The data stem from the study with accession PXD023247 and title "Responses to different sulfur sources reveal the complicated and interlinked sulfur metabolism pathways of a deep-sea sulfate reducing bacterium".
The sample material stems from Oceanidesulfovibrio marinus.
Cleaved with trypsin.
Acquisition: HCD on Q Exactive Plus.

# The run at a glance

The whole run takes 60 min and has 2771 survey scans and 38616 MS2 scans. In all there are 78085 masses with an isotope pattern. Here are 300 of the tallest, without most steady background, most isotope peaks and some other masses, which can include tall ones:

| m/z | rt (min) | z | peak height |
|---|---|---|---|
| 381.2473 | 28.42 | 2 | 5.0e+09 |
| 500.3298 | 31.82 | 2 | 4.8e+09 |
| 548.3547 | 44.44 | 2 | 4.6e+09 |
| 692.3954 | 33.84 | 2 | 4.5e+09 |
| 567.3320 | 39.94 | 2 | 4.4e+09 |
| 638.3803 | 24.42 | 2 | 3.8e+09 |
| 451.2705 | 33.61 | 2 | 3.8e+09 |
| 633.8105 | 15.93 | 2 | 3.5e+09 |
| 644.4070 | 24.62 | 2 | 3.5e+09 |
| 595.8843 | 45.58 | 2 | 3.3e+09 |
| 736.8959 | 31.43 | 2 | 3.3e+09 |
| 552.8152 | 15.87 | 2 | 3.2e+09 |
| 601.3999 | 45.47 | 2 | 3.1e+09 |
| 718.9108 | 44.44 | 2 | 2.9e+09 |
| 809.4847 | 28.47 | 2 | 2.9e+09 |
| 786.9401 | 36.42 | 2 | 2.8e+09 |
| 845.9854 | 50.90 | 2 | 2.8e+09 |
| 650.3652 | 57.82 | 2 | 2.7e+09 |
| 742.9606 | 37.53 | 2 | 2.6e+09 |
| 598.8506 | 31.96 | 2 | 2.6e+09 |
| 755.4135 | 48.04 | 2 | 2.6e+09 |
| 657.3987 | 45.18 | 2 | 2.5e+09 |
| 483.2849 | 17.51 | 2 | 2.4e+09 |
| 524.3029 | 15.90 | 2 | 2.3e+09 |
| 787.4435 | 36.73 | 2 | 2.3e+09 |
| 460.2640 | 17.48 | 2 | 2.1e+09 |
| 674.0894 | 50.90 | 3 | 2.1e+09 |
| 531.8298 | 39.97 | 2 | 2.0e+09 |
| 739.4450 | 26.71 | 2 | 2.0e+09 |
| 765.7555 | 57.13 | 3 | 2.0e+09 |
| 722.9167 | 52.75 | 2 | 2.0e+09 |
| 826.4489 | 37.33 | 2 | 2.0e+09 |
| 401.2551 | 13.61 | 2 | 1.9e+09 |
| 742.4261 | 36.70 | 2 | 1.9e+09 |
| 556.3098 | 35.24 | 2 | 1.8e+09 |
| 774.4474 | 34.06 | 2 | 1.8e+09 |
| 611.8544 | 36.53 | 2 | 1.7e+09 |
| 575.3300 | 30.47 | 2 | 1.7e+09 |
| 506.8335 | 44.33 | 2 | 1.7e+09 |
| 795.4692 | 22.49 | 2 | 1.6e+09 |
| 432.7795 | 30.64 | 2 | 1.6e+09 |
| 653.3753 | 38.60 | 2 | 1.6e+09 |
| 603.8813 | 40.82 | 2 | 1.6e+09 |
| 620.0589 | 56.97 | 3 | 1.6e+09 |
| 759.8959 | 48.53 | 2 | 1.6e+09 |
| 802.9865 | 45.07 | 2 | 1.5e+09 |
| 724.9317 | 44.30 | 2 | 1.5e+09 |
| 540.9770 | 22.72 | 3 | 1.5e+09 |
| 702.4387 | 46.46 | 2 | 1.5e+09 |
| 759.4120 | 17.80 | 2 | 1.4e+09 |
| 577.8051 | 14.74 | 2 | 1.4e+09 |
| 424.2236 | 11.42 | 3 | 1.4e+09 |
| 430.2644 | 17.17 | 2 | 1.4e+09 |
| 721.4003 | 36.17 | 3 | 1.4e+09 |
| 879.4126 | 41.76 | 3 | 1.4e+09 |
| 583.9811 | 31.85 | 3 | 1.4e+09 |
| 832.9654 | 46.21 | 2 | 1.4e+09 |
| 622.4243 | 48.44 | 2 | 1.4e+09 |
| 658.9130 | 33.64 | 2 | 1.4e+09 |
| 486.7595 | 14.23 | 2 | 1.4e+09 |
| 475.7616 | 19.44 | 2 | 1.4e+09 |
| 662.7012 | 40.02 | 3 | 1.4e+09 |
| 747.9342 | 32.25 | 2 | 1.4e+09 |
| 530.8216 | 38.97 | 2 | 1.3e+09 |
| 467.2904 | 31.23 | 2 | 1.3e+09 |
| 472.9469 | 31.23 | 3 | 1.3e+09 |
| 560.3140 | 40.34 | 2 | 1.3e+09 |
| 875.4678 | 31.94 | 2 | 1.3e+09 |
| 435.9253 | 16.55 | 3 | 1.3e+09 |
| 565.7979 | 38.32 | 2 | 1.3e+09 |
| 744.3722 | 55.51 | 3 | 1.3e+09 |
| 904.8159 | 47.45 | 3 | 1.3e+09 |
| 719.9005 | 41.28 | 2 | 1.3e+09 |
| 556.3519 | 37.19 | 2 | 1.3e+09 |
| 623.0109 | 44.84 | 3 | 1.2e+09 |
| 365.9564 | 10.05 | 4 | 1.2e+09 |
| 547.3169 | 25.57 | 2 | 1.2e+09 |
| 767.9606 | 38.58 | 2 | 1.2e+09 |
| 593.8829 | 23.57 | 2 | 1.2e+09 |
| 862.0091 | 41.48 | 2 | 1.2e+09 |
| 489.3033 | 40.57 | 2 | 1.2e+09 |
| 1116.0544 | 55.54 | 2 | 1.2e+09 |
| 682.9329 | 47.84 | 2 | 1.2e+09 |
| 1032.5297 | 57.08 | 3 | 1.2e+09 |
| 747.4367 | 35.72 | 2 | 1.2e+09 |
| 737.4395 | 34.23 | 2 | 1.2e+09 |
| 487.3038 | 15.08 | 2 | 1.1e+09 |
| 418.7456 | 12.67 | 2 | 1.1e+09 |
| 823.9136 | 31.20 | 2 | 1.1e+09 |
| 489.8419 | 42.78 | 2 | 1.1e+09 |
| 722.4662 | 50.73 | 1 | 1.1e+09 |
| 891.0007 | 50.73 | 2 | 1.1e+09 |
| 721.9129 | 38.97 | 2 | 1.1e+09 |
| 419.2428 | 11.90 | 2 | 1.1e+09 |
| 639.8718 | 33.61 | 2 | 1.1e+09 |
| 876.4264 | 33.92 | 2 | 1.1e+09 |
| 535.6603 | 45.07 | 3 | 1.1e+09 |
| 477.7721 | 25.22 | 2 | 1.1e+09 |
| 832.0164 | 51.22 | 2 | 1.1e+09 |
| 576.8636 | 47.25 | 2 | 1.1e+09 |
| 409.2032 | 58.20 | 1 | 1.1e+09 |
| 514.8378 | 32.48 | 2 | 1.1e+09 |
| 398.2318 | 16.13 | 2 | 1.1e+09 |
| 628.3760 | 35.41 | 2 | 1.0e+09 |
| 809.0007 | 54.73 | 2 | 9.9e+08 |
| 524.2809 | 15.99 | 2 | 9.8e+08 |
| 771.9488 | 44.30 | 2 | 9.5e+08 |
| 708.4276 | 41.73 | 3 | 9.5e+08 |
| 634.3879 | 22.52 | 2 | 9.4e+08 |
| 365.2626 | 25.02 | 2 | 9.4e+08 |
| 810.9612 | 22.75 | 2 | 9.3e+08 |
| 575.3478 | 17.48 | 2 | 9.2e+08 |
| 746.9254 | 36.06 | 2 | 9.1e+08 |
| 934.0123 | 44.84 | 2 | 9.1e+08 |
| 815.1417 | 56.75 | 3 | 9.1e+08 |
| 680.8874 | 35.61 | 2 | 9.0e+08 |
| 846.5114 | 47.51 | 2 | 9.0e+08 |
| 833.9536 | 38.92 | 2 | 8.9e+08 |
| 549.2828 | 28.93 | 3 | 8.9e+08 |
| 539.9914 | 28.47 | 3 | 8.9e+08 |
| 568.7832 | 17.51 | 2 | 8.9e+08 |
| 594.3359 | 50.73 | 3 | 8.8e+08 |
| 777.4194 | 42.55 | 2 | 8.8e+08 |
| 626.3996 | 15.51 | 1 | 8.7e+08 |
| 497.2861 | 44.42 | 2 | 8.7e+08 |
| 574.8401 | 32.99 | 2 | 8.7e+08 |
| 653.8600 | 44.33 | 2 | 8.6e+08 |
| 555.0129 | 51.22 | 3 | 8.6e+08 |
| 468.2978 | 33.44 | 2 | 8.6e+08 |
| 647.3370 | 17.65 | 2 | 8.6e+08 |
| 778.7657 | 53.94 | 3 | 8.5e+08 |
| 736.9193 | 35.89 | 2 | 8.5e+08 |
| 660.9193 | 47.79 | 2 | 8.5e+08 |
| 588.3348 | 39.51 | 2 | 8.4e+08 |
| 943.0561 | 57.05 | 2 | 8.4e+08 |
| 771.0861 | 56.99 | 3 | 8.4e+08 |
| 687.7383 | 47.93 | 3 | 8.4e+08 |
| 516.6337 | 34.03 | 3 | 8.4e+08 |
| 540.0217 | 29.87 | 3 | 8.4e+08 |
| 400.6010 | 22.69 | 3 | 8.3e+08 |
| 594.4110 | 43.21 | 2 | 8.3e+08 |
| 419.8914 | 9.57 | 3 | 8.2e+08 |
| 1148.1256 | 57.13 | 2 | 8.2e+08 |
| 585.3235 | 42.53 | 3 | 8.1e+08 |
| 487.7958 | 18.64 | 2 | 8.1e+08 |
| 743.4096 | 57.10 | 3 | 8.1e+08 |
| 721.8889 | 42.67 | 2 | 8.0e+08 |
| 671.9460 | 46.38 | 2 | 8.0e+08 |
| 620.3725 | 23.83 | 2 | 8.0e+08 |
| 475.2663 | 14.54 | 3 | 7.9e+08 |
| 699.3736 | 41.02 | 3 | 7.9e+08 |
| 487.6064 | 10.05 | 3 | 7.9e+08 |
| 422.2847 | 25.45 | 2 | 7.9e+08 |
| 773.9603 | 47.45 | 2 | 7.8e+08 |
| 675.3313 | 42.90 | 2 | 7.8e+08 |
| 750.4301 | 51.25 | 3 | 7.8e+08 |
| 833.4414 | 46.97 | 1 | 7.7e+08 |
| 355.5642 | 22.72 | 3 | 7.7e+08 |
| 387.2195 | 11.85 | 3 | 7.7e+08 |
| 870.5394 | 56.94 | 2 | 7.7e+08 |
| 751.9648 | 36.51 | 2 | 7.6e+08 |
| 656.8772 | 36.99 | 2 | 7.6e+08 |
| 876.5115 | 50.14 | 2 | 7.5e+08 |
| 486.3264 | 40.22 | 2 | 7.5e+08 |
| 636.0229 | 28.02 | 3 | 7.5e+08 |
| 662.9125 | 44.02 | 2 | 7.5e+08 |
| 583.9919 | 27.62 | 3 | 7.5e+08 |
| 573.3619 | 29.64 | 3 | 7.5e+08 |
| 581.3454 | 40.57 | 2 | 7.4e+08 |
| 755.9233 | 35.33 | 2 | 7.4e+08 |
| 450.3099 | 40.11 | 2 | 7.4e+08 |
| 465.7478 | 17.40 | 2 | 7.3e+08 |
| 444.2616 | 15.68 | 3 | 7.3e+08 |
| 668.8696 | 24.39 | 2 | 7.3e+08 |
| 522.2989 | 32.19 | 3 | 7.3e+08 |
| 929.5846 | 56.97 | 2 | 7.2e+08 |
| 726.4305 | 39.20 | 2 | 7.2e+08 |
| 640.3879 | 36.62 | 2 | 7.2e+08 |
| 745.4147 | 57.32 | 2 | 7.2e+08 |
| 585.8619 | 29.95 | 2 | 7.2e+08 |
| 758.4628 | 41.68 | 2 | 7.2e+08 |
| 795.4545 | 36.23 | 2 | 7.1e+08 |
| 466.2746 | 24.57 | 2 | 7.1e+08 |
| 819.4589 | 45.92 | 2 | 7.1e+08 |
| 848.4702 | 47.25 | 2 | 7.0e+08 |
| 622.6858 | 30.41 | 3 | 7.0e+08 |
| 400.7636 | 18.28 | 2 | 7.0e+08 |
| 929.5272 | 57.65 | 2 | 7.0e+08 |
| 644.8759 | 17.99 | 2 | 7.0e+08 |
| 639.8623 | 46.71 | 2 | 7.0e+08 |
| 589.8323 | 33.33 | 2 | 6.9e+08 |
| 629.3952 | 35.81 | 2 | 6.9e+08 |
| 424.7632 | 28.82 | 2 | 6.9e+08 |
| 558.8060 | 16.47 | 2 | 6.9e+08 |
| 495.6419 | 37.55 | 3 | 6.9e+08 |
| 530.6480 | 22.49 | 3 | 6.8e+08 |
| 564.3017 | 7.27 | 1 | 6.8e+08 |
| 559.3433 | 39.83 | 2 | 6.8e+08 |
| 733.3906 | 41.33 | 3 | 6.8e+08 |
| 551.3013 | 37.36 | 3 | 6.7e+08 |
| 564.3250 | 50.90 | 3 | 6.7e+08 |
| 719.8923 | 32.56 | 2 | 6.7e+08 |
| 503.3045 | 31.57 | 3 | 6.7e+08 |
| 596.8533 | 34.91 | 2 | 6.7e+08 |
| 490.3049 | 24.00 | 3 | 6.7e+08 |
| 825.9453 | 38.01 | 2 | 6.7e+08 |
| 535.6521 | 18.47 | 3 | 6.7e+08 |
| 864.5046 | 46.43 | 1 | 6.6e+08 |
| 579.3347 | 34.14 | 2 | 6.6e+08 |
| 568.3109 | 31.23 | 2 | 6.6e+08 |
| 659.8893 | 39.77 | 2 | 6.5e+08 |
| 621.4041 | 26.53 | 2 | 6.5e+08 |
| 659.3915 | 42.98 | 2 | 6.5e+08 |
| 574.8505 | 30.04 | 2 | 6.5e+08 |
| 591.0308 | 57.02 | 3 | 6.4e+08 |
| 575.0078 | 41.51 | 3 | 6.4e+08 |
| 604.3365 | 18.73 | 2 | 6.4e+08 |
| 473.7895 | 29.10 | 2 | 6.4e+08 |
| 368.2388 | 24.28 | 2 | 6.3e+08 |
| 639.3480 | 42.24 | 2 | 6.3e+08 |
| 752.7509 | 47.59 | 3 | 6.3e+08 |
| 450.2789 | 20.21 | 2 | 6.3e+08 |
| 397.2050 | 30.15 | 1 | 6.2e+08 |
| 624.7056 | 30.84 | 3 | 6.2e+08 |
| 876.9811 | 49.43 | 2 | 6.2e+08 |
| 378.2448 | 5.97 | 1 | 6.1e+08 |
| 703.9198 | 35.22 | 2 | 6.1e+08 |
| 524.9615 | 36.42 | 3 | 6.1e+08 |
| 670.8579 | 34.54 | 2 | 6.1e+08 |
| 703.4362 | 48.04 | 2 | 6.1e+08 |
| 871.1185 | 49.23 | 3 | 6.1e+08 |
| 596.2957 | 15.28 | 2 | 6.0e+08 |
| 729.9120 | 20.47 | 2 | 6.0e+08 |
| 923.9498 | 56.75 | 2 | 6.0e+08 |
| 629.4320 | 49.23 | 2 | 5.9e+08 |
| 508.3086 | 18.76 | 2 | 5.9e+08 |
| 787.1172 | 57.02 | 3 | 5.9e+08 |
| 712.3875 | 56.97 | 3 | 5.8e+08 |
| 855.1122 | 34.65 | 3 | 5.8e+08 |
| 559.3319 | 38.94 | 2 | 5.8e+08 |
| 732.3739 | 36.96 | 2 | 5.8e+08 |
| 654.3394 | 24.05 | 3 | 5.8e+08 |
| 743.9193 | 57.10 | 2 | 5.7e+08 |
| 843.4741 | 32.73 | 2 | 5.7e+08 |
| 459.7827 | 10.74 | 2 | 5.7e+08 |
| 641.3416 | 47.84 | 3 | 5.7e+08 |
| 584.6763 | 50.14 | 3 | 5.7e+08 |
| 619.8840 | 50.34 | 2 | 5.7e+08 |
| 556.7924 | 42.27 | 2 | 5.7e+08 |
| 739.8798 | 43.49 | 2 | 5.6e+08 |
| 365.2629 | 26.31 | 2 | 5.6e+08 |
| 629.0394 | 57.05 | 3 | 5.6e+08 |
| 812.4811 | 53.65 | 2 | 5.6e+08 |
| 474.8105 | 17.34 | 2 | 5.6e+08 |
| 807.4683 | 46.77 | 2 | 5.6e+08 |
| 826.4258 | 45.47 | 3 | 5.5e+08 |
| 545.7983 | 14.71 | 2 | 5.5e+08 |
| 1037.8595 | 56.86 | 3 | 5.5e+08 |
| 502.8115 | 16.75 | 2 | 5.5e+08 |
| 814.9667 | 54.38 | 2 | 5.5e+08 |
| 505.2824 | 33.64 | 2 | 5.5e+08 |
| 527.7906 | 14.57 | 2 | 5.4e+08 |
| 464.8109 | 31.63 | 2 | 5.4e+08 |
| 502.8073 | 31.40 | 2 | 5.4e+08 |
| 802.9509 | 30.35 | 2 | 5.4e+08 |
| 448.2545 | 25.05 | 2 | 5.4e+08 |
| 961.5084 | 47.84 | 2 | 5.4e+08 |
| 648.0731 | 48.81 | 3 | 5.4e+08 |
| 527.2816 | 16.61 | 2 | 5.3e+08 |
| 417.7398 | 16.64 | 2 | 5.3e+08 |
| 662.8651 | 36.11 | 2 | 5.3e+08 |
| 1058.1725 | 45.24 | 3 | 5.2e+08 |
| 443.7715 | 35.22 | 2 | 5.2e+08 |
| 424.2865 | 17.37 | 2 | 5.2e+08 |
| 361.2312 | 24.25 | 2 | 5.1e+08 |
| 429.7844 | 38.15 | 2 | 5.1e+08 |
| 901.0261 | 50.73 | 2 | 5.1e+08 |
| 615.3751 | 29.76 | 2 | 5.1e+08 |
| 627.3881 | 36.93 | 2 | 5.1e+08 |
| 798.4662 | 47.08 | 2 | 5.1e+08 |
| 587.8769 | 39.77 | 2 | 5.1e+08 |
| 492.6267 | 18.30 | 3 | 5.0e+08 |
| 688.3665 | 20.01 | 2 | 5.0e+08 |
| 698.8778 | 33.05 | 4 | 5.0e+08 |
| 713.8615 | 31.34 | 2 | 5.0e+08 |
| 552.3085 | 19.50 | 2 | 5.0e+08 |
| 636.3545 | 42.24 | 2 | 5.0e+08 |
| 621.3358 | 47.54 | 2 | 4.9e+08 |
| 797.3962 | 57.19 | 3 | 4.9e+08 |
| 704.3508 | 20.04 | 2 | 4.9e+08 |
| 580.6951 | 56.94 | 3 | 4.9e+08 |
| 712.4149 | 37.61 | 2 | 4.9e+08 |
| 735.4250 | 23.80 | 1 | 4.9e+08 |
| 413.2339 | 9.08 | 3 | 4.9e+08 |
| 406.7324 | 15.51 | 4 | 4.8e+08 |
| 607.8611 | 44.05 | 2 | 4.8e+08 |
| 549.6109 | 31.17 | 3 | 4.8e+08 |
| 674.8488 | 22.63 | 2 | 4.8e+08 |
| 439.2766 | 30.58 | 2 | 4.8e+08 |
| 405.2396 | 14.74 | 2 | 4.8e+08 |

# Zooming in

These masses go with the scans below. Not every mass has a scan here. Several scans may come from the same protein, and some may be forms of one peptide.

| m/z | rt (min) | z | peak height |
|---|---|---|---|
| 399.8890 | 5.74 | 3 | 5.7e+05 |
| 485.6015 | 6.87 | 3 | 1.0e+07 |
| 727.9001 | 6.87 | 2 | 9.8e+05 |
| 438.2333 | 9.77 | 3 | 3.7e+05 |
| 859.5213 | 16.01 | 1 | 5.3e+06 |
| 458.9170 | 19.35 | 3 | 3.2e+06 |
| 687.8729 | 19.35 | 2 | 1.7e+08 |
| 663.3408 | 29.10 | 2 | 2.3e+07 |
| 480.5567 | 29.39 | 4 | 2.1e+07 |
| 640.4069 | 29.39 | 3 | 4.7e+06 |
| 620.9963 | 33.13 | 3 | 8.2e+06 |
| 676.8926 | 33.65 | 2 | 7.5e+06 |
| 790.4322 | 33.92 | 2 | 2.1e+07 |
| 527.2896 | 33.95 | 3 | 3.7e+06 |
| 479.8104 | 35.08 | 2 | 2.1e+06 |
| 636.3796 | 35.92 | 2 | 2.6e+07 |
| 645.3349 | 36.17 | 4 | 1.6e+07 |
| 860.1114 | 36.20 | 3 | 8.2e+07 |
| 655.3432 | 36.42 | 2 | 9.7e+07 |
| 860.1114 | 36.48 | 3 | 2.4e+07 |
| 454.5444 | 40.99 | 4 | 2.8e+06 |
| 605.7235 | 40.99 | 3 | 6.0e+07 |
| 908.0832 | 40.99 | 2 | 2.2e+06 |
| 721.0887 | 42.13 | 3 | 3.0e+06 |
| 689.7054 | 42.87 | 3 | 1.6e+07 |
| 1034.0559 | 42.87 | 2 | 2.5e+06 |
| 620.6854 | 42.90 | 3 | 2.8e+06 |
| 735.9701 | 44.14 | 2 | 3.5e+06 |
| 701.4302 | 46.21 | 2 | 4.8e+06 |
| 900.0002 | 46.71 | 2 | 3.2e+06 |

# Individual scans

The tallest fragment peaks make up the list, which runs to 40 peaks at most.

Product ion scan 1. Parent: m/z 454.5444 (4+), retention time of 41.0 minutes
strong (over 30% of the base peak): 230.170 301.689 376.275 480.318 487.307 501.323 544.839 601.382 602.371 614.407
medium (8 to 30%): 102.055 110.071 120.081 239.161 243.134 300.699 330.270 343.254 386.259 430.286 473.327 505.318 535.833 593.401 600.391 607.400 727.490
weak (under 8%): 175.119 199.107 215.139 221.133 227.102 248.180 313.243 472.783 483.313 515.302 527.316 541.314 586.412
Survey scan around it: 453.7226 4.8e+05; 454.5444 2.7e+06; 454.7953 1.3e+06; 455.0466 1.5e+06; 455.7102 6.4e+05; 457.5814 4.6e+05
Possible peptides:
  [+229.1629]-ISALLEK[+229.1629]PEK[+229.1629] 0.99
Peak identities:
| m/z | ion |
|---|---|
| 102.055 | Imm-E |
| 199.107 | int. PE-CO |
| 215.139 | int. LE-CO |
| 227.102 | int. PE |
| 230.170 | intact tag |
| 243.134 | int. LE |
| 301.689 | y3(2+) |
| 343.254 | b1 |
| 376.275 | y1 |
| 430.286 | b2 |
| 473.327 | a3 |
| 480.318 | y4(2+) |
| 483.313 | b3-H2O |
| 487.307 | y2-H2O |
| 501.323 | b3 |
| 505.318 | y2 |
| 535.833 | y5-H2O(2+) |
| 544.839 | y5(2+) |
| 586.412 | a4 |
| 600.391 | int. LEK[+229.1629] |
| 601.382 | y6(2+) |
| 602.371 | y3 |
| 607.400 | b7(2+) |
| 614.407 | b4 |
| 727.490 | b5 |

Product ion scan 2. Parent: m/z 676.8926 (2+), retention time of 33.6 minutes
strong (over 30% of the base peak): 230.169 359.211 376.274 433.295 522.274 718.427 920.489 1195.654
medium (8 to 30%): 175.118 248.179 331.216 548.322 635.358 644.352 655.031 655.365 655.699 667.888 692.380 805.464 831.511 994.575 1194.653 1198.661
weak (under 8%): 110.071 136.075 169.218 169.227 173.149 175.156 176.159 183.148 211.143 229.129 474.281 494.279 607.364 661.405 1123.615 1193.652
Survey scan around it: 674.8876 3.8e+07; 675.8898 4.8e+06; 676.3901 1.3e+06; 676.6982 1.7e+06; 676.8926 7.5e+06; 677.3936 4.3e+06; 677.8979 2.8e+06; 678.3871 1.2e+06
Possible peptides:
  [+229.1629]-EYLGLDGK[+229.1629] 0.99
Peak identities:
| m/z | ion |
|---|---|
| 136.075 | Imm-Y |
| 230.169 | intact tag |
| 331.216 | a1 |
| 359.211 | b1 |
| 376.274 | y1 |
| 433.295 | y2 |
| 494.279 | a2 |
| 522.274 | b2 |
| 548.322 | y3 |
| 607.364 | a3 |
| 635.358 | b3 |
| 661.405 | y4 |
| 667.888 | parent-H2O(2+) |
| 692.380 | b4 |
| 718.427 | y5 |
| 805.464 | b5 |
| 831.511 | y6 |
| 920.489 | b6 |
| 994.575 | y7 |

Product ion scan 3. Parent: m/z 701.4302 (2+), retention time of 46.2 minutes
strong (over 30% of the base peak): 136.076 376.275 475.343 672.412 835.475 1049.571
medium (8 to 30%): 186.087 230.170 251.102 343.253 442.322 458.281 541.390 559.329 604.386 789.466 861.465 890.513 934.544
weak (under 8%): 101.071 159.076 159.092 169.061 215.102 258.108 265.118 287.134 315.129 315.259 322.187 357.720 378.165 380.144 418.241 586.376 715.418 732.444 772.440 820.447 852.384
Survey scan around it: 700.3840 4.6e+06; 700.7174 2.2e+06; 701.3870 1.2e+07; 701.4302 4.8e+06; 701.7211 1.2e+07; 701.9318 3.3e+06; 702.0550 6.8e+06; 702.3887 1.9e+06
Possible peptides:
  [+229.1629]-IVVPWSDK[+229.1629] 0.95
Peak identities:
| m/z | ion |
|---|---|
| 159.092 | Imm-W |
| 230.170 | intact tag |
| 315.259 | a1 |
| 343.253 | b1 |
| 376.275 | y1 |
| 442.322 | b2 |
| 541.390 | b3 |
| 861.465 | y5 |
Looks chimeric with: [+229.1629]-LDTLYVDYTGQEVK[+229.1629], 3+, precursor 701.39. Ions: b2 458.281, y2 475.343, b3 559.329, y3 604.386, b4 672.412, y4 732.444, y5 789.466, b5 835.475, y6 890.513, b6 934.544, b7 1049.571

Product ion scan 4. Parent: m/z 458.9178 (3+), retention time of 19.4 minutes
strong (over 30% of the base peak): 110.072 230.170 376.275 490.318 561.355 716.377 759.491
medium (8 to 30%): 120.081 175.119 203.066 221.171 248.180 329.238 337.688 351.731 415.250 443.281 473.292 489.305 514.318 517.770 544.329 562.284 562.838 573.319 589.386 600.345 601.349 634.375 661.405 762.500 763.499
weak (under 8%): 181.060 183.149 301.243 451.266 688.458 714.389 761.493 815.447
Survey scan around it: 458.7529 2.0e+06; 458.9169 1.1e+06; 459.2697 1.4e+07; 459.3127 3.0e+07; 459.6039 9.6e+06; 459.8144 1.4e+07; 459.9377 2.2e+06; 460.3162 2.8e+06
Possible peptides:
  [+229.1629]-AC[+57.0215]TVNPSQIR 0.80
Peak identities:
| m/z | ion |
|---|---|
| 175.119 | y1 |
| 230.170 | intact tag |
| 562.284 | b3 |
| 600.345 | y5 |
| 714.389 | y6 |

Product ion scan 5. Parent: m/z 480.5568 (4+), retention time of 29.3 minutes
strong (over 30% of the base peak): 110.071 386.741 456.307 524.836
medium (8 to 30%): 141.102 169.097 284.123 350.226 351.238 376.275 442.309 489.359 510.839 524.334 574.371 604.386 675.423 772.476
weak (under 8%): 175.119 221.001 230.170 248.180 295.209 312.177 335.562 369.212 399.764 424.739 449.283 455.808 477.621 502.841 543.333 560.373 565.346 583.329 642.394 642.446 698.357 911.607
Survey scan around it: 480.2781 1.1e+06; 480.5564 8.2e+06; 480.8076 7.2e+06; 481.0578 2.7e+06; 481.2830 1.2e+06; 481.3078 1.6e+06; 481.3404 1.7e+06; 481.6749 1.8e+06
Possible peptides:
  [+229.1629]-K[+229.1629]NPIHVPADLK[+229.1629] 0.99
Peak identities:
| m/z | ion |
|---|---|
| 110.071 | Imm-H |
| 141.102 | int. PA-CO |
| 169.097 | int. PA |
| 230.170 | intact tag |
| 284.123 | int. PAD |
| 350.226 | b5(3+) |
| 351.238 | b2(2+) |
| 376.275 | y1 |
| 386.741 | y5(2+) |
| 399.764 | b3(2+) |
| 456.307 | b4(2+) |
| 477.621 | b9(3+) |
| 489.359 | y2 |
| 524.836 | b5(2+) |
| 574.371 | b6(2+) |
| 604.386 | y3 |
| 675.423 | y4 |
| 772.476 | y5 |
| 911.607 | b4 |

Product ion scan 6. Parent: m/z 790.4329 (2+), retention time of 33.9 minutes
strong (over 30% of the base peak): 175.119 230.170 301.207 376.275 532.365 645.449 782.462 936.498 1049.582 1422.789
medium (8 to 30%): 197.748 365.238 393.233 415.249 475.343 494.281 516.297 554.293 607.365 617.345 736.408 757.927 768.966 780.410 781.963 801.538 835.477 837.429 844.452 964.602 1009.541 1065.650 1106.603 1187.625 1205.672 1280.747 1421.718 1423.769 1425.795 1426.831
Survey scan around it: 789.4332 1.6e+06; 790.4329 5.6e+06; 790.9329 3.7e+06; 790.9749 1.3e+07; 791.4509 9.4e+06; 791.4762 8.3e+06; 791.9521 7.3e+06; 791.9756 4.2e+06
Possible peptides:
  [+229.1629]-YTLEVSSPGLER 0.99
Peak identities:
| m/z | ion |
|---|---|
| 175.119 | y1 |
| 230.170 | intact tag |
| 365.238 | a1 |
| 393.233 | b1 |
| 494.281 | b2 |
| 554.293 | y5-NH3 |
| 607.365 | b3 |
| 736.408 | b4 |
| 835.477 | b5 |
| 844.452 | y8 |
| 1009.541 | b7 |
| 1187.625 | y11 |
Looks chimeric with: [+229.1629]-ANTTYGVIGVK[+229.1629], 2+, precursor 790.97. Ions: y1 376.275, b2 415.249, y2 475.343, b3 516.297, y3 532.365, b4 617.345, y4 645.449, b5 780.410, y6 801.538, b6 837.429, b7 936.498, y7 964.602, b8 1049.582, y8 1065.650, b9 1106.603, b10 1205.672, y10 1280.747

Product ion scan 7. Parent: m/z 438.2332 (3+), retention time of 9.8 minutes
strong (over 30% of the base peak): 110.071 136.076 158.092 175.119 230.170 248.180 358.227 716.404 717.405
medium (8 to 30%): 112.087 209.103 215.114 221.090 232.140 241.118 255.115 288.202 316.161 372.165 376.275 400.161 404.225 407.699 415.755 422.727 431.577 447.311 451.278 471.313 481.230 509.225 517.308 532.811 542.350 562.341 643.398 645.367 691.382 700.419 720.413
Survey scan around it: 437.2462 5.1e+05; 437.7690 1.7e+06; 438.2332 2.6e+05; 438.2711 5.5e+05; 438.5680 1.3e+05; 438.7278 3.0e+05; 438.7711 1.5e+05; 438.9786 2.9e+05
Possible peptides:
  HAYHIEDAK[+229.1629] 0.99
Peak identities:
| m/z | ion |
|---|---|
| 110.071 | Imm-H |
| 136.076 | Imm-Y |
| 209.103 | b2 |
| 230.170 | intact tag |
| 255.115 | b4(2+) |
| 372.165 | b3 |
| 376.275 | y1 |
| 447.311 | y2 |
| 481.230 | a4 |
| 509.225 | b4 |
| 562.341 | y3 |
| 691.382 | y4 |

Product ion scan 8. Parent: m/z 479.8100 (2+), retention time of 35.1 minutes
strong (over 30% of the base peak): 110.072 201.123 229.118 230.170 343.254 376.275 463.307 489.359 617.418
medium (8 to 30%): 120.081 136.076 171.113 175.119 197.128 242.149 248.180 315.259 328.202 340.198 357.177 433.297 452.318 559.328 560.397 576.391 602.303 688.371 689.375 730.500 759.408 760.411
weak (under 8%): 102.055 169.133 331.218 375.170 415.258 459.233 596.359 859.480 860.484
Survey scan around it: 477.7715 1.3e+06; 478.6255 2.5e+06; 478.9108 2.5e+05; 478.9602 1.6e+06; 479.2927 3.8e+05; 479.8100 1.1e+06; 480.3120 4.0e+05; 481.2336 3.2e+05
Possible peptides:
  DLIGAIK[+229.1629] 0.99
Peak identities:
| m/z | ion |
|---|---|
| 171.113 | int. IG |
| 201.123 | a2 |
| 229.118 | b2 |
| 230.170 | intact tag |
| 242.149 | int. IGA |
| 376.275 | y1 |
| 489.359 | y2 |
| 560.397 | y3 |
| 617.418 | y4 |
| 730.500 | y5 |

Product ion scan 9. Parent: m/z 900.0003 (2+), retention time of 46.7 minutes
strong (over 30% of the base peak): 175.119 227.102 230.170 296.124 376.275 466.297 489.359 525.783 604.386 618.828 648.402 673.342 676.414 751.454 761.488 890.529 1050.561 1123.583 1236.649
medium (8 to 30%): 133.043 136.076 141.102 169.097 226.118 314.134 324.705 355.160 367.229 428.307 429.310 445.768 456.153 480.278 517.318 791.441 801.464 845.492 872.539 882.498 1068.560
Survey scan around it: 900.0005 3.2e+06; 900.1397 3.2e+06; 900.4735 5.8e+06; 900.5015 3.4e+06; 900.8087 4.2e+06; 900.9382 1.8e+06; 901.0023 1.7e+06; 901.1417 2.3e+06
Possible peptides:
  [+229.1629]-SSIQSLYN[+0.9840]AVFLAR 0.70
Peak identities:
| m/z | ion |
|---|---|
| 136.076 | Imm-Y |
| 175.119 | y1 |
| 230.170 | intact tag |
| 517.318 | b3 |
| 525.783 | y9-NH3(2+) |
| 676.414 | y6 |
| 791.441 | y7 |
| 845.492 | b6 |
| 1050.561 | y9-NH3 |
| 1123.583 | b8 |

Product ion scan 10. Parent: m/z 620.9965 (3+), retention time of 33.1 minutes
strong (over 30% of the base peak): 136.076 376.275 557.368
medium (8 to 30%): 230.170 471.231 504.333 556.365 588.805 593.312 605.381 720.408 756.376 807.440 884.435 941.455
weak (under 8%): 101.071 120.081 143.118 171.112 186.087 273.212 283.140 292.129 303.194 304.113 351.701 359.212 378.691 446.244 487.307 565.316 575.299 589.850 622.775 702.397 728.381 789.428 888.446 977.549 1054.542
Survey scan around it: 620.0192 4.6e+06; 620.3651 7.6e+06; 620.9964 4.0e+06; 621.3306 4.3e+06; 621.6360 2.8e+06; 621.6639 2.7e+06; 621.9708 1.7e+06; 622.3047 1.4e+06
Possible peptides:
  [+229.1629]-ESFYQGLSDTQK[+229.1629] 0.99
Peak identities:
| m/z | ion |
|---|---|
| 101.071 | Imm-Q |
| 120.081 | Imm-F |
| 136.076 | Imm-Y |
| 143.118 | int. GL-CO |
| 171.112 | int. GL |
| 186.087 | int. QG |
| 230.170 | intact tag |
| 292.129 | int. YQ |
| 303.194 | y3(2+) |
| 304.113 | int. SDT |
| 351.701 | y4-H2O(2+) |
| 359.212 | b1 |
| 376.275 | y1 |
| 446.244 | b2 |
| 487.307 | y2-NH3 |
| 504.333 | y2 |
| 565.316 | a3 |
| 575.299 | b3-H2O |
| 593.312 | b3 |
| 605.381 | y3 |
| 702.397 | y4-H2O |
| 720.408 | y4 |
| 728.381 | a4 |
| 756.376 | b4 |
| 789.428 | y5-H2O |
| 807.440 | y5 |
| 884.435 | b5 |
| 941.455 | b6 |
| 977.549 | y7 |
| 1054.542 | b7 |

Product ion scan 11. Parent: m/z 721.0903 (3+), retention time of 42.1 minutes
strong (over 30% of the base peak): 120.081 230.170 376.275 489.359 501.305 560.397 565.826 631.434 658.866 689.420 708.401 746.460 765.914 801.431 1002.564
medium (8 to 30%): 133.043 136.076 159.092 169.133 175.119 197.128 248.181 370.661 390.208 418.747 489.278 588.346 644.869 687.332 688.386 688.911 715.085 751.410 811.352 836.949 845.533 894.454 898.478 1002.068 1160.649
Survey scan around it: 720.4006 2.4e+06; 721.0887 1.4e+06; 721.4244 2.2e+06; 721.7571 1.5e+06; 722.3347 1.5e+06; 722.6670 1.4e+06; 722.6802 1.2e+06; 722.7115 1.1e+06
Possible peptides:
  [+229.1629]-EK[+229.1629]IGDEWVDAALK[+229.1629] 0.99
Peak identities:
| m/z | ion |
|---|---|
| 159.092 | Imm-W |
| 230.170 | intact tag |
| 376.275 | y1 |
| 489.359 | y2 |
| 501.305 | b5(2+) |
| 560.397 | y3 |
| 565.826 | b6(2+) |
| 631.434 | y4 |
| 658.866 | b7(2+) |
| 708.401 | b8(2+) |
| 715.085 | parent-H2O(3+) |
| 746.460 | y5 |
| 765.914 | b9(2+) |
| 801.431 | b10(2+) |
| 836.949 | b11(2+) |
| 845.533 | y6 |
| 1160.649 | y8 |

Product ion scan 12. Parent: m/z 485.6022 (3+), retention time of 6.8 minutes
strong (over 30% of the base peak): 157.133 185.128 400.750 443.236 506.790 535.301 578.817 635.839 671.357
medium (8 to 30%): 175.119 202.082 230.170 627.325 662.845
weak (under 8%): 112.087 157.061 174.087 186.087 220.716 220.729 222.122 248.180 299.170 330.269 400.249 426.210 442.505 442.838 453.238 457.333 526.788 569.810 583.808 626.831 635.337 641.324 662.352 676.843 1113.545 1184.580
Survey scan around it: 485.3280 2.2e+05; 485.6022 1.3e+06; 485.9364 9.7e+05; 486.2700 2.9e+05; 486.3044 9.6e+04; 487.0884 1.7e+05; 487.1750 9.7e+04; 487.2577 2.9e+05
Possible peptides:
  IANSGPDK[+229.1629]PGNR 0.99
Peak identities:
| m/z | ion |
|---|---|
| 112.087 | Imm-R-NH3 |
| 157.133 | a2 |
| 174.087 | int. NS-CO |
| 175.119 | y1 |
| 185.128 | b2 |
| 186.087 | int. AN |
| 202.082 | int. NS |
| 222.122 | y4(2+) |
| 230.170 | intact tag |
| 299.170 | b3 |
| 400.750 | y5(2+) |
| 426.210 | y4-NH3 |
| 443.236 | y4 |
| 526.788 | y8-NH3(2+) |
| 535.301 | y8(2+) |
| 569.810 | y9-H2O(2+) |
| 578.817 | y9(2+) |
| 626.831 | y10-H2O(2+) |
| 627.325 | y10-NH3(2+) |
| 635.839 | y10(2+) |
| 662.352 | y11-H2O(2+) |
| 662.845 | y11-NH3(2+) |
| 671.357 | y11(2+) |

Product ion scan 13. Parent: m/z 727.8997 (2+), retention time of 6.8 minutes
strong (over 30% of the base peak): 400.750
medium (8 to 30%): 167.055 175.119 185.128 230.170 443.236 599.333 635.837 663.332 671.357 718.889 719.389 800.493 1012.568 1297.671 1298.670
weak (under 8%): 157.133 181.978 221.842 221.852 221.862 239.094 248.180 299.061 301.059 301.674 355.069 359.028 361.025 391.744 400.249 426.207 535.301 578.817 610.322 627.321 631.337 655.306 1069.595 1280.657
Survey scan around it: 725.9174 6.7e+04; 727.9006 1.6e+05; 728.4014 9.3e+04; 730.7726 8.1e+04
The same neutral mass as scan 12, in a different charge state and at about the same time. Recurring here: scan 12's b2, y1, y4, y8(2+), y9(2+), y10(2+) and y11(2+).
Possible peptides:
  IANSGPDK[+229.1629]PGNR 0.99
Peak identities:
| m/z | ion |
|---|---|
| 157.133 | a2 |
| 175.119 | y1 |
| 185.128 | b2 |
| 230.170 | intact tag |
| 443.236 | y4 |
| 535.301 | y8(2+) |
| 578.817 | y9(2+) |
| 627.321 | y10-NH3(2+) |
| 635.837 | y10(2+) |
| 655.306 | b7 |
| 671.357 | y11(2+) |
| 718.889 | parent-H2O(2+) |
| 719.389 | parent-NH3(2+) |
| 800.493 | y5 |
| 1012.568 | b8 |
| 1069.595 | y8 |

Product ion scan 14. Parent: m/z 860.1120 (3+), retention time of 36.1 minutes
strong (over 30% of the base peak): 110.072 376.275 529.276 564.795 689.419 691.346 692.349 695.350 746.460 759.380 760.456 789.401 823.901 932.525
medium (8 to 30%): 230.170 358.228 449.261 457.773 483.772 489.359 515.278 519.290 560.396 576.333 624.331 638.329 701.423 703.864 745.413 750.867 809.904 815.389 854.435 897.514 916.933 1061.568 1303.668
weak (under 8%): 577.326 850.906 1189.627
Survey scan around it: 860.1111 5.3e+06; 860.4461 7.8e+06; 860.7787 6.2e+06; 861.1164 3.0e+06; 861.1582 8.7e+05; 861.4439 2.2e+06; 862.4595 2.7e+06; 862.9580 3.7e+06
Possible peptides:
  [+229.1629]-QFAIAHC[+57.0215]AFNQEAN[+0.9840]GEALK[+229.1629] 0.98
Peak identities:
| m/z | ion |
|---|---|
| 110.072 | Imm-H |
| 230.170 | intact tag |
| 358.228 | b1 |
| 376.275 | y1 |
| 449.261 | b6(2+) |
| 489.359 | y2 |
| 529.276 | b7(2+) |
| 560.396 | y3 |
| 564.795 | b8(2+) |
| 576.333 | b3 |
| 638.329 | b9(2+) |
| 689.419 | b4 |
| 695.350 | b10(2+) |
| 746.460 | y5 |
| 750.867 | b11-NH3(2+) |
| 759.380 | b11(2+) |
| 760.456 | b5 |
| 815.389 | b12-NH3(2+) |
| 823.901 | b12(2+) |
| 850.906 | b13-NH3(2+) |
| 854.435 | parent-NH3(3+) |
| 897.514 | b6 |
| 916.933 | b14(2+) |
| 932.525 | y7 |
| 1061.568 | y8 |
| 1189.627 | y9 |
| 1303.668 | y10 |

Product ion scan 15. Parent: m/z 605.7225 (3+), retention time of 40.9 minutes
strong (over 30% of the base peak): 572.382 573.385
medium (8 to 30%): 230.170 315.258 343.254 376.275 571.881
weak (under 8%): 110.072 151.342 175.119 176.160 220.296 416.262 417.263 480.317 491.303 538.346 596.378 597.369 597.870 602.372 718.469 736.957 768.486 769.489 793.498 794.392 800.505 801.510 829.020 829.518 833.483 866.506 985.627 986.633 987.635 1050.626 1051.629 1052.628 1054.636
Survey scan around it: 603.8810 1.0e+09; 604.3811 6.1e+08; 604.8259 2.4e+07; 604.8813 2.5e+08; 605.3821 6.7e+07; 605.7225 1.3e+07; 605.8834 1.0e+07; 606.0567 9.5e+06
The same neutral mass as scan 1, at another charge and at about the same time. Shared peaks include that scan's b1, y1, y3 and y4(2+).
Possible peptides:
  [+229.1629]-ISALLEK[+229.1629]PEK[+229.1629] 0.90
Peak identities:
| m/z | ion |
|---|---|
| 230.170 | intact tag |
| 315.258 | a1 |
| 343.254 | b1 |
| 376.275 | y1 |
| 480.317 | y4(2+) |
| 602.372 | y3 |
| 736.957 | y9(2+) |

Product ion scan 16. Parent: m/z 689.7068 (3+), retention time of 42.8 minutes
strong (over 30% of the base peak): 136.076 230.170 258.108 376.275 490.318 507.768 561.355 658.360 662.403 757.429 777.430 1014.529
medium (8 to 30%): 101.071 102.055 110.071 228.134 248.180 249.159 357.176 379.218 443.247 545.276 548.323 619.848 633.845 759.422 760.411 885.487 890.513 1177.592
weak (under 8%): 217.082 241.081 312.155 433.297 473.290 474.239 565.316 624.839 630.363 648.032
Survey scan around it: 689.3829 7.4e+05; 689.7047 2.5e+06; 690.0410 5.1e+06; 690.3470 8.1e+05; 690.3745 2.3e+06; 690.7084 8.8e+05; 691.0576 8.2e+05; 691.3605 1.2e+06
Possible peptides:
  [+229.1629]-EDAIVQEYIDTANK[+229.1629] 0.99
Peak identities:
| m/z | ion |
|---|---|
| 101.071 | Imm-Q |
| 102.055 | Imm-E |
| 136.076 | Imm-Y |
| 217.082 | int. DT |
| 228.134 | int. VQ |
| 230.170 | intact tag |
| 258.108 | int. QE |
| 357.176 | int. VQE |
| 376.275 | y1 |
| 473.290 | y2-NH3 |
| 474.239 | b2 |
| 490.318 | y2 |
| 545.276 | b3 |
| 561.355 | y3 |
| 630.363 | a4 |
| 658.360 | b4 |
| 662.403 | y4 |
| 757.429 | b5 |
| 759.422 | y5-H2O |
| 777.430 | y5 |
| 885.487 | b6 |
| 890.513 | y6 |
| 1014.529 | b7 |
| 1177.592 | b8 |

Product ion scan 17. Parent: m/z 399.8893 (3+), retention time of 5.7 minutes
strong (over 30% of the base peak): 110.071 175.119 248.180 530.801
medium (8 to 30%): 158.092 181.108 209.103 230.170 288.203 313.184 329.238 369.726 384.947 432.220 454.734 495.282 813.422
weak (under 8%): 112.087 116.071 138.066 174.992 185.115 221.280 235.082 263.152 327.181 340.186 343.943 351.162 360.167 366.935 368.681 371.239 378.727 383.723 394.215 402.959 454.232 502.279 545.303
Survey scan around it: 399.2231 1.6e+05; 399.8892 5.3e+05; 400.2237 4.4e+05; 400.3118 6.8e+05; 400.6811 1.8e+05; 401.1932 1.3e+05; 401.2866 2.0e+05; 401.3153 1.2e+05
Possible peptides:
  [+229.1629]-HASQLGAER 0.95
Peak identities:
| m/z | ion |
|---|---|
| 110.071 | Imm-H |
| 112.087 | Imm-R-NH3 |
| 158.092 | y1-NH3 |
| 175.119 | y1 |
| 230.170 | intact tag |
| 263.152 | b3(2+) |
| 327.181 | b4(2+) |
| 383.723 | b5(2+) |
| 394.215 | parent-NH3(3+) |
| 432.220 | y4 |
| 545.303 | y5 |
| 813.422 | y8-H2O |

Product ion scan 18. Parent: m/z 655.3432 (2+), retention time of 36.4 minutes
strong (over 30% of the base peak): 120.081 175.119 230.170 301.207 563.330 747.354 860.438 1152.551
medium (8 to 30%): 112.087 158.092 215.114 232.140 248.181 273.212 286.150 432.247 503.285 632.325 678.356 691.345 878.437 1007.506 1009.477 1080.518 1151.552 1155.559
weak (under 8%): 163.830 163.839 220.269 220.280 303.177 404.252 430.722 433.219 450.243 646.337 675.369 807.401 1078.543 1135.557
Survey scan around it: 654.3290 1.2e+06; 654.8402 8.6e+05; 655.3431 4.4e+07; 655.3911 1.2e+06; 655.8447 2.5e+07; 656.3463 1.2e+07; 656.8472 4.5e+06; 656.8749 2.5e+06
Possible peptides:
  [+229.1629]-AMAEDIFAGR 0.99
Peak identities:
| m/z | ion |
|---|---|
| 112.087 | Imm-R-NH3 |
| 120.081 | Imm-F |
| 158.092 | y1-NH3 |
| 175.119 | y1 |
| 215.114 | y2-NH3 |
| 230.170 | intact tag |
| 232.140 | y2 |
| 273.212 | a1 |
| 286.150 | y3-NH3 |
| 301.207 | b1 |
| 303.177 | y3 |
| 404.252 | a2 |
| 432.247 | b2 |
| 433.219 | y4-NH3 |
| 450.243 | y4 |
| 503.285 | b3 |
| 563.330 | y5 |
| 632.325 | b4 |
| 646.337 | parent-H2O(2+) |
| 678.356 | y6 |
| 747.354 | b5 |
| 807.401 | y7 |
| 860.438 | b6 |
| 878.437 | y8 |
| 1007.506 | b7 |
| 1009.477 | y9 |
| 1078.543 | b8 |
| 1135.557 | b9 |

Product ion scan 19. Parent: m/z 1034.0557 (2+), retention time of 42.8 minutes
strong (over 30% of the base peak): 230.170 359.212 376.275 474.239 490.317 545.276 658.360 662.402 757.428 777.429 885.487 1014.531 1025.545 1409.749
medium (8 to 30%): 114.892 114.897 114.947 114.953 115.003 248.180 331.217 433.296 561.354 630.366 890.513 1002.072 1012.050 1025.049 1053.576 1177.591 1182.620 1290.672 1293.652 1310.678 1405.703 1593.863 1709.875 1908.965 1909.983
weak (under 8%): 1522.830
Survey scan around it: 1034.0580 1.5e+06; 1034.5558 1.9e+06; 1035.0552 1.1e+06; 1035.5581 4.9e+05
The same neutral mass as scan 16, at another charge and at about the same time. The peaks in common include that scan's b7, b8, y1, y2, y3, y4, y5 and y6.
Possible peptides:
  [+229.1629]-EDAIVQEYIDTANK[+229.1629] 0.99
Peak identities:
| m/z | ion |
|---|---|
| 230.170 | intact tag |
| 331.217 | a1 |
| 359.212 | b1 |
| 376.275 | y1 |
| 474.239 | b2 |
| 490.317 | y2 |
| 545.276 | b3 |
| 561.354 | y3 |
| 630.366 | a4 |
| 658.360 | b4 |
| 662.402 | y4 |
| 757.428 | b5 |
| 777.429 | y5 |
| 885.487 | b6 |
| 890.513 | y6 |
| 1014.531 | b7 |
| 1025.049 | parent-H2O(2+) |
| 1025.545 | parent-NH3(2+) |
| 1053.576 | y7 |
| 1177.591 | b8 |
| 1182.620 | y8 |
| 1290.672 | b9 |
| 1293.652 | y9-NH3 |
| 1310.678 | y9 |
| 1405.703 | b10 |
| 1409.749 | y10 |
| 1522.830 | y11 |
| 1593.863 | y12 |

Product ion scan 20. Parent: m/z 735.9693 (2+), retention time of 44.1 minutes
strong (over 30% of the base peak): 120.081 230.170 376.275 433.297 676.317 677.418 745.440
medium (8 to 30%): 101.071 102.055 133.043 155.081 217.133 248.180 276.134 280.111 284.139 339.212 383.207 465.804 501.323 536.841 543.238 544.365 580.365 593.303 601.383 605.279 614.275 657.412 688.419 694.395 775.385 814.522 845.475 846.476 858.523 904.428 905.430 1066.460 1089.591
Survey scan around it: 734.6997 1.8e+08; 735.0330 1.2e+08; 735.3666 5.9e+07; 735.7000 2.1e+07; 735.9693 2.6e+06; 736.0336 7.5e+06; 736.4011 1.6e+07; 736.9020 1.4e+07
Possible peptides:
  [+229.1629]-SVIQPLLDK[+229.1629] 0.90
Peak identities:
| m/z | ion |
|---|---|
| 101.071 | Imm-Q |
| 230.170 | intact tag |
| 376.275 | y1 |
| 657.412 | b4 |
| 814.522 | y5 |

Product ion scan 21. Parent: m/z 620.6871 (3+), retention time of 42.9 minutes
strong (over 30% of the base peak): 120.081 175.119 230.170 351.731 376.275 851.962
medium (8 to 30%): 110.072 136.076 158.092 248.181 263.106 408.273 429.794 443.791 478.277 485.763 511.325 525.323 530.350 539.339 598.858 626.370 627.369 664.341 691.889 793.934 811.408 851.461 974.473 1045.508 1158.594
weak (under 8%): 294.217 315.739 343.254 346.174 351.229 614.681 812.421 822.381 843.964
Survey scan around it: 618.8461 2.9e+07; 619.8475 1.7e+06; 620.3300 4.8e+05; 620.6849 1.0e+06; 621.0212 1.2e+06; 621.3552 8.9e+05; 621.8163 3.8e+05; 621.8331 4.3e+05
Possible peptides:
  [+229.1629]-K[+229.1629]DLAYFGEFGVR 0.99
Peak identities:
| m/z | ion |
|---|---|
| 120.081 | Imm-F |
| 136.076 | Imm-Y |
| 158.092 | y1-NH3 |
| 175.119 | y1 |
| 230.170 | intact tag |
| 294.217 | b1(2+) |
| 351.731 | b2(2+) |
| 408.273 | b3(2+) |
| 443.791 | b4(2+) |
| 478.277 | y4 |
| 525.323 | b5(2+) |
| 598.858 | b6(2+) |
| 614.681 | parent-H2O(3+) |
| 627.369 | b7(2+) |
| 664.341 | y6 |
| 691.889 | b8(2+) |
| 793.934 | b10(2+) |
| 811.408 | y7 |
| 974.473 | y8 |
| 1045.508 | y9 |
| 1158.594 | y10 |

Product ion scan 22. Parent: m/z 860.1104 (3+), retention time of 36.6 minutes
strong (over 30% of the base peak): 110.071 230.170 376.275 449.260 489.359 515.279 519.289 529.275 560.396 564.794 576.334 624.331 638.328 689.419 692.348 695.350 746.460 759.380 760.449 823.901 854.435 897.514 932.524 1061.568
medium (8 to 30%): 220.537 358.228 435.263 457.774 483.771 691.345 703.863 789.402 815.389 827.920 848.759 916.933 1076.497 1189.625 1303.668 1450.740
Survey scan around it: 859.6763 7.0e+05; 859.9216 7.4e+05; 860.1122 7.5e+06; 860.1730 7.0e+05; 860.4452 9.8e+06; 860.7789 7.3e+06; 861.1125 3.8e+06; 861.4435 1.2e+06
Same precursor as scan 14. Recurring here: scan 14's y1, y2, y3, y5, y7, y8, y9 and y10.
Possible peptides:
  [+229.1629]-QFAIAHC[+57.0215]AFNQEAN[+0.9840]GEALK[+229.1629] 0.98
Peak identities:
| m/z | ion |
|---|---|
| 110.071 | Imm-H |
| 230.170 | intact tag |
| 358.228 | b1 |
| 376.275 | y1 |
| 449.260 | b6(2+) |
| 489.359 | y2 |
| 529.275 | b7(2+) |
| 560.396 | y3 |
| 564.794 | b8(2+) |
| 576.334 | b3 |
| 638.328 | b9(2+) |
| 689.419 | b4 |
| 695.350 | b10(2+) |
| 746.460 | y5 |
| 759.380 | b11(2+) |
| 760.449 | b5 |
| 815.389 | b12-NH3(2+) |
| 823.901 | b12(2+) |
| 854.435 | parent-NH3(3+) |
| 897.514 | b6 |
| 916.933 | b14(2+) |
| 932.524 | y7 |
| 1061.568 | y8 |
| 1189.625 | y9 |
| 1303.668 | y10 |
| 1450.740 | y11 |

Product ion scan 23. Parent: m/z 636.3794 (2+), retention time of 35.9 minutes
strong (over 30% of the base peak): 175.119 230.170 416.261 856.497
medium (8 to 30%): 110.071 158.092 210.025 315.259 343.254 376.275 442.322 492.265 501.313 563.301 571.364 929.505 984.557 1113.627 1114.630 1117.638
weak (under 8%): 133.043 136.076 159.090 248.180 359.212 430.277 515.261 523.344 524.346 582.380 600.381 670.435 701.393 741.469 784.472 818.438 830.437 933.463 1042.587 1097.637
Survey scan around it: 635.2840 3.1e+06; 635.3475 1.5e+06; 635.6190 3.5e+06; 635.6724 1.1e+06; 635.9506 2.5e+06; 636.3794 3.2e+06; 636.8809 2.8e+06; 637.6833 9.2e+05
Possible peptides:
  [+229.1629]-LVEVADAGIR 0.99
Peak identities:
| m/z | ion |
|---|---|
| 158.092 | y1-NH3 |
| 175.119 | y1 |
| 230.170 | intact tag |
| 315.259 | a1 |
| 343.254 | b1 |
| 416.261 | y4 |
| 442.322 | b2 |
| 571.364 | b3 |
| 670.435 | b4 |
| 701.393 | y7 |
| 741.469 | b5 |
| 830.437 | y8 |
| 856.497 | b6 |
| 929.505 | y9 |
| 984.557 | b8 |
| 1097.637 | b9 |

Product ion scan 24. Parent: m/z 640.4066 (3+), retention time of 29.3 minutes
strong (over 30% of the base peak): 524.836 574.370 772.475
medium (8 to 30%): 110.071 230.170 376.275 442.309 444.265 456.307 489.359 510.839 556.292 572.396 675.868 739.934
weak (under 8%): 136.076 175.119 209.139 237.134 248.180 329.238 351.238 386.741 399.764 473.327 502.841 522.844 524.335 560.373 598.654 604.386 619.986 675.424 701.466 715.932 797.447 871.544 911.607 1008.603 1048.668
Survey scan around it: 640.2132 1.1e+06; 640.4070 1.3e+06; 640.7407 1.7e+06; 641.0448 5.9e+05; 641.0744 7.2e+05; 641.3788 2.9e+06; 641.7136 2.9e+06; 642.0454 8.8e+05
The same neutral mass as scan 5, at another charge and at about the same time. Shared peaks include scan 5's b5(2+), b6(2+), y1, y2, y3, y4, y5 and y5(2+).
Possible peptides:
  [+229.1629]-K[+229.1629]NPIHVPADLK[+229.1629] 0.99
Peak identities:
| m/z | ion |
|---|---|
| 110.071 | Imm-H |
| 209.139 | int. HV-CO |
| 230.170 | intact tag |
| 237.134 | int. HV |
| 351.238 | b2(2+) |
| 376.275 | y1 |
| 386.741 | y5(2+) |
| 399.764 | b3(2+) |
| 456.307 | b4(2+) |
| 489.359 | y2 |
| 524.836 | b5(2+) |
| 574.370 | b6(2+) |
| 604.386 | y3 |
| 675.424 | y4 |
| 701.466 | b2 |
| 715.932 | b9(2+) |
| 772.475 | y5 |
| 871.544 | y6 |
| 911.607 | b4 |
| 1008.603 | y7 |
| 1048.668 | b5 |

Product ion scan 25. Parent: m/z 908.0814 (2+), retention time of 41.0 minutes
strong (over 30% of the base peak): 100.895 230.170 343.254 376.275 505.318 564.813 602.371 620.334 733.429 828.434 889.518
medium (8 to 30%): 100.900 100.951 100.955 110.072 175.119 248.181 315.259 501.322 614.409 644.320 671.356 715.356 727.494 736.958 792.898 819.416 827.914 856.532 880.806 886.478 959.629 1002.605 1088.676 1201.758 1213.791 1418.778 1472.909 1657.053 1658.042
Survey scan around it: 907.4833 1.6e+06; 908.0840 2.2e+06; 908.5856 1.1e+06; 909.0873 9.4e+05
The same neutral mass as scan 1, at another charge and at about the same time. Shared peaks include scan 1's b1, b3, b4, b5, y1, y2 and y3.
Possible peptides:
  [+229.1629]-ISALLEK[+229.1629]PEK[+229.1629] 0.99
Peak identities:
| m/z | ion |
|---|---|
| 230.170 | intact tag |
| 315.259 | a1 |
| 343.254 | b1 |
| 376.275 | y1 |
| 501.322 | b3 |
| 505.318 | y2 |
| 602.371 | y3 |
| 614.409 | b4 |
| 727.494 | b5 |
| 736.958 | y9(2+) |
| 856.532 | b6 |
| 959.629 | y4 |
| 1088.676 | y5 |
| 1201.758 | y6 |
| 1213.791 | b7 |
| 1472.909 | y9 |

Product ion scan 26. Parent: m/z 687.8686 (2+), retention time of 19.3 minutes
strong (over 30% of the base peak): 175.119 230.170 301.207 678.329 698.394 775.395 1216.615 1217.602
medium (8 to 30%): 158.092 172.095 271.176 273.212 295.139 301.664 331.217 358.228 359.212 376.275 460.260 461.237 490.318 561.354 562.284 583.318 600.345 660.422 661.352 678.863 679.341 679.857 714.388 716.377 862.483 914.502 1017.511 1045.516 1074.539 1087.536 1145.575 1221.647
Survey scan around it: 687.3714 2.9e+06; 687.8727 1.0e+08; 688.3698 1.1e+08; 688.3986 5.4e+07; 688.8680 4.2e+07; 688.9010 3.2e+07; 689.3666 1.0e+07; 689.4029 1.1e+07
Possible peptides:
  [+229.1629]-AC[+57.0215]TVNPSQIR 0.90
Peak identities:
| m/z | ion |
|---|---|
| 158.092 | y1-NH3 |
| 175.119 | y1 |
| 230.170 | intact tag |
| 271.176 | y2-NH3 |
| 273.212 | a1 |
| 301.207 | b1 |
| 461.237 | b2 |
| 562.284 | b3 |
| 583.318 | y5-NH3 |
| 600.345 | y5 |
| 661.352 | b4 |
| 678.863 | parent-H2O(2+) |
| 714.388 | y6 |
| 775.395 | b5 |
| 914.502 | y8 |
| 1074.539 | y9 |
| 1087.536 | b8 |

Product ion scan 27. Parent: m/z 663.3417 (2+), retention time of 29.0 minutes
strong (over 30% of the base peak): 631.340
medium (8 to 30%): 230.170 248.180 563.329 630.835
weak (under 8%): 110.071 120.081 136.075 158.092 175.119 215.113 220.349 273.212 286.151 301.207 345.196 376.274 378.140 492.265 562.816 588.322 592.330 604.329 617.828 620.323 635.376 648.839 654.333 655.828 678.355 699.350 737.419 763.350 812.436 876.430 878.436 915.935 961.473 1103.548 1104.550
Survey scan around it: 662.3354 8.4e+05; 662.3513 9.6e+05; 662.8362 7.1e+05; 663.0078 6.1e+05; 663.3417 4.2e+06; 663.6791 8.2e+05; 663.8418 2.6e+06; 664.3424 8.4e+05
Compared with scan 18, the neutral mass is about 16.00 Da heavier. Recurring here: scan 18's b1, y1, y5, y6 and y8. Shifted by that mass: scan 18's b5 to 763.350, b6 to 876.430.
Possible peptides:
  [+229.1629]-AM[+15.9949]AEDIFAGR 0.99
Peak identities:
| m/z | ion |
|---|---|
| 120.081 | Imm-F |
| 158.092 | y1-NH3 |
| 175.119 | y1 |
| 215.113 | y2-NH3 |
| 230.170 | intact tag |
| 273.212 | a1 |
| 286.151 | y3-NH3 |
| 301.207 | b1 |
| 563.329 | y5 |
| 631.340 | parent-CH4SO(2+) |
| 654.333 | parent-H2O(2+) |
| 678.355 | y6 |
| 699.350 | b5-CH4SO |
| 763.350 | b5 |
| 812.436 | b6-CH4SO |
| 876.430 | b6 |
| 878.436 | y8 |
| 961.473 | y9-CH4SO |

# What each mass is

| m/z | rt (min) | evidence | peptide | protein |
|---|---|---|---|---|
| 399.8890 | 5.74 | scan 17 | [+229.1629]-HASQLGAER | C4-dicarboxylate ABC transporter substrate-binding protein (A0A6P1ZLW4) |
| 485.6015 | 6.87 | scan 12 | IANSGPDK[+229.1629]PGNR | C4-dicarboxylate ABC transporter substrate-binding protein (A0A6P1ZLW4) |
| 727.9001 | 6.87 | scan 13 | IANSGPDK[+229.1629]PGNR | C4-dicarboxylate ABC transporter substrate-binding protein (A0A6P1ZLW4) |
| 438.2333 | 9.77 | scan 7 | HAYHIEDAK[+229.1629] | Trehalose 6-phosphate synthase (A0ABX6NCW7) |
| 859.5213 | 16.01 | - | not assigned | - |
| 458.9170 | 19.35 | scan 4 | [+229.1629]-AC[+57.0215]TVNPSQIR (uncertain) | rex, if the peptide is right |
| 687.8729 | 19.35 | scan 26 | [+229.1629]-AC[+57.0215]TVNPSQIR | rex |
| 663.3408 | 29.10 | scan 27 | [+229.1629]-AM[+15.9949]AEDIFAGR | Trehalose 6-phosphate synthase (A0ABX6NCW7) |
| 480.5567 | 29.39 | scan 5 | [+229.1629]-K[+229.1629]NPIHVPADLK[+229.1629] | C4-dicarboxylate ABC transporter substrate-binding protein (A0A6P1ZLW4) |
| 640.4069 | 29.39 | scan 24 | [+229.1629]-K[+229.1629]NPIHVPADLK[+229.1629] | C4-dicarboxylate ABC transporter substrate-binding protein (A0A6P1ZLW4) |
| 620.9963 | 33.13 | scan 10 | [+229.1629]-ESFYQGLSDTQK[+229.1629] | C4-dicarboxylate ABC transporter substrate-binding protein (A0A6P1ZLW4) |
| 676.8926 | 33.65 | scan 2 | [+229.1629]-EYLGLDGK[+229.1629] | Trehalose 6-phosphate synthase (A0ABX6NCW7) |
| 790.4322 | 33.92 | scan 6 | [+229.1629]-YTLEVSSPGLER | rimP |
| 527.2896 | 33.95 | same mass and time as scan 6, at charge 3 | [+229.1629]-YTLEVSSPGLER | rimP |
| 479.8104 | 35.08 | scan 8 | DLIGAIK[+229.1629] | rex |
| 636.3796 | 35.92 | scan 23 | [+229.1629]-LVEVADAGIR | rimP |
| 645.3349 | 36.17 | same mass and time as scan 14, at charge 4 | [+229.1629]-QFAIAHC[+57.0215]AFNQEAN[+0.9840]GEALK[+229.1629] | C4-dicarboxylate ABC transporter substrate-binding protein (A0A6P1ZLW4) |
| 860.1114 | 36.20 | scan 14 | [+229.1629]-QFAIAHC[+57.0215]AFNQEAN[+0.9840]GEALK[+229.1629] | C4-dicarboxylate ABC transporter substrate-binding protein (A0A6P1ZLW4) |
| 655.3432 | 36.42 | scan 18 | [+229.1629]-AMAEDIFAGR | Trehalose 6-phosphate synthase (A0ABX6NCW7) |
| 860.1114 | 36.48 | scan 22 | [+229.1629]-QFAIAHC[+57.0215]AFNQEAN[+0.9840]GEALK[+229.1629] | C4-dicarboxylate ABC transporter substrate-binding protein (A0A6P1ZLW4) |
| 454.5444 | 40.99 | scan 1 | [+229.1629]-ISALLEK[+229.1629]PEK[+229.1629] | Trehalose 6-phosphate synthase (A0ABX6NCW7) |
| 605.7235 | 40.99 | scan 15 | [+229.1629]-ISALLEK[+229.1629]PEK[+229.1629] | Trehalose 6-phosphate synthase (A0ABX6NCW7) |
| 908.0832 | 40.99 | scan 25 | [+229.1629]-ISALLEK[+229.1629]PEK[+229.1629] | Trehalose 6-phosphate synthase (A0ABX6NCW7) |
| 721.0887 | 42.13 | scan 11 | [+229.1629]-EK[+229.1629]IGDEWVDAALK[+229.1629] | C4-dicarboxylate ABC transporter substrate-binding protein (A0A6P1ZLW4) |
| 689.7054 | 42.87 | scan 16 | [+229.1629]-EDAIVQEYIDTANK[+229.1629] | C4-dicarboxylate ABC transporter substrate-binding protein (A0A6P1ZLW4) |
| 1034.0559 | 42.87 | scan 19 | [+229.1629]-EDAIVQEYIDTANK[+229.1629] | C4-dicarboxylate ABC transporter substrate-binding protein (A0A6P1ZLW4) |
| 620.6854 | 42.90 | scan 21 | [+229.1629]-K[+229.1629]DLAYFGEFGVR | rex |
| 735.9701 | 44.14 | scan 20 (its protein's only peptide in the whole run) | [+229.1629]-SVIQPLLDK[+229.1629] | Uncharacterized protein (A0A6P1ZL79) (rests on one peptide) |
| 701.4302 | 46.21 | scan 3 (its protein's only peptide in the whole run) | [+229.1629]-IVVPWSDK[+229.1629] | ABC transporter permease (A0A6P1ZH78) (rests on one peptide) |
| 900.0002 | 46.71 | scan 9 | [+229.1629]-SSIQSLYN[+0.9840]AVFLAR (uncertain) | Trehalose 6-phosphate synthase (A0ABX6NCW7), if the peptide is right |

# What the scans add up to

- Scans 1, 2, 7, 15, 18, 25 and 27: 4 peptides of Trehalose 6-phosphate synthase (E8L03_05590, A0ABX6NCW7). These scans cover residues 30-39, 207-214, 216-224 and 235-244 of its 408 residues. Scan 9 may belong here too.
- Scans 5, 10, 11, 12, 13, 14, 16, 17, 19, 22 and 24: 7 peptides of C4-dicarboxylate ABC transporter substrate-binding protein (DQK91_02430, A0A6P1ZLW4). These scans cover residues 30-41, 67-75, 157-167, 245-256, 265-283, 317-329 and 342-355 of its 362 residues.
- Scans 6 and 23: 2 peptides of Ribosome maturation factor RimP (rimP, A0ABX6NIY6). These scans cover residues 77-88 and 127-136 of its 171 residues.
- Scans 8, 21 and 26: 3 peptides of Redox-sensing transcriptional repressor Rex (rex, A0A6P1ZL15). These scans cover residues 48-69 and 77-83 of its 219 residues. Scan 4 may belong here too.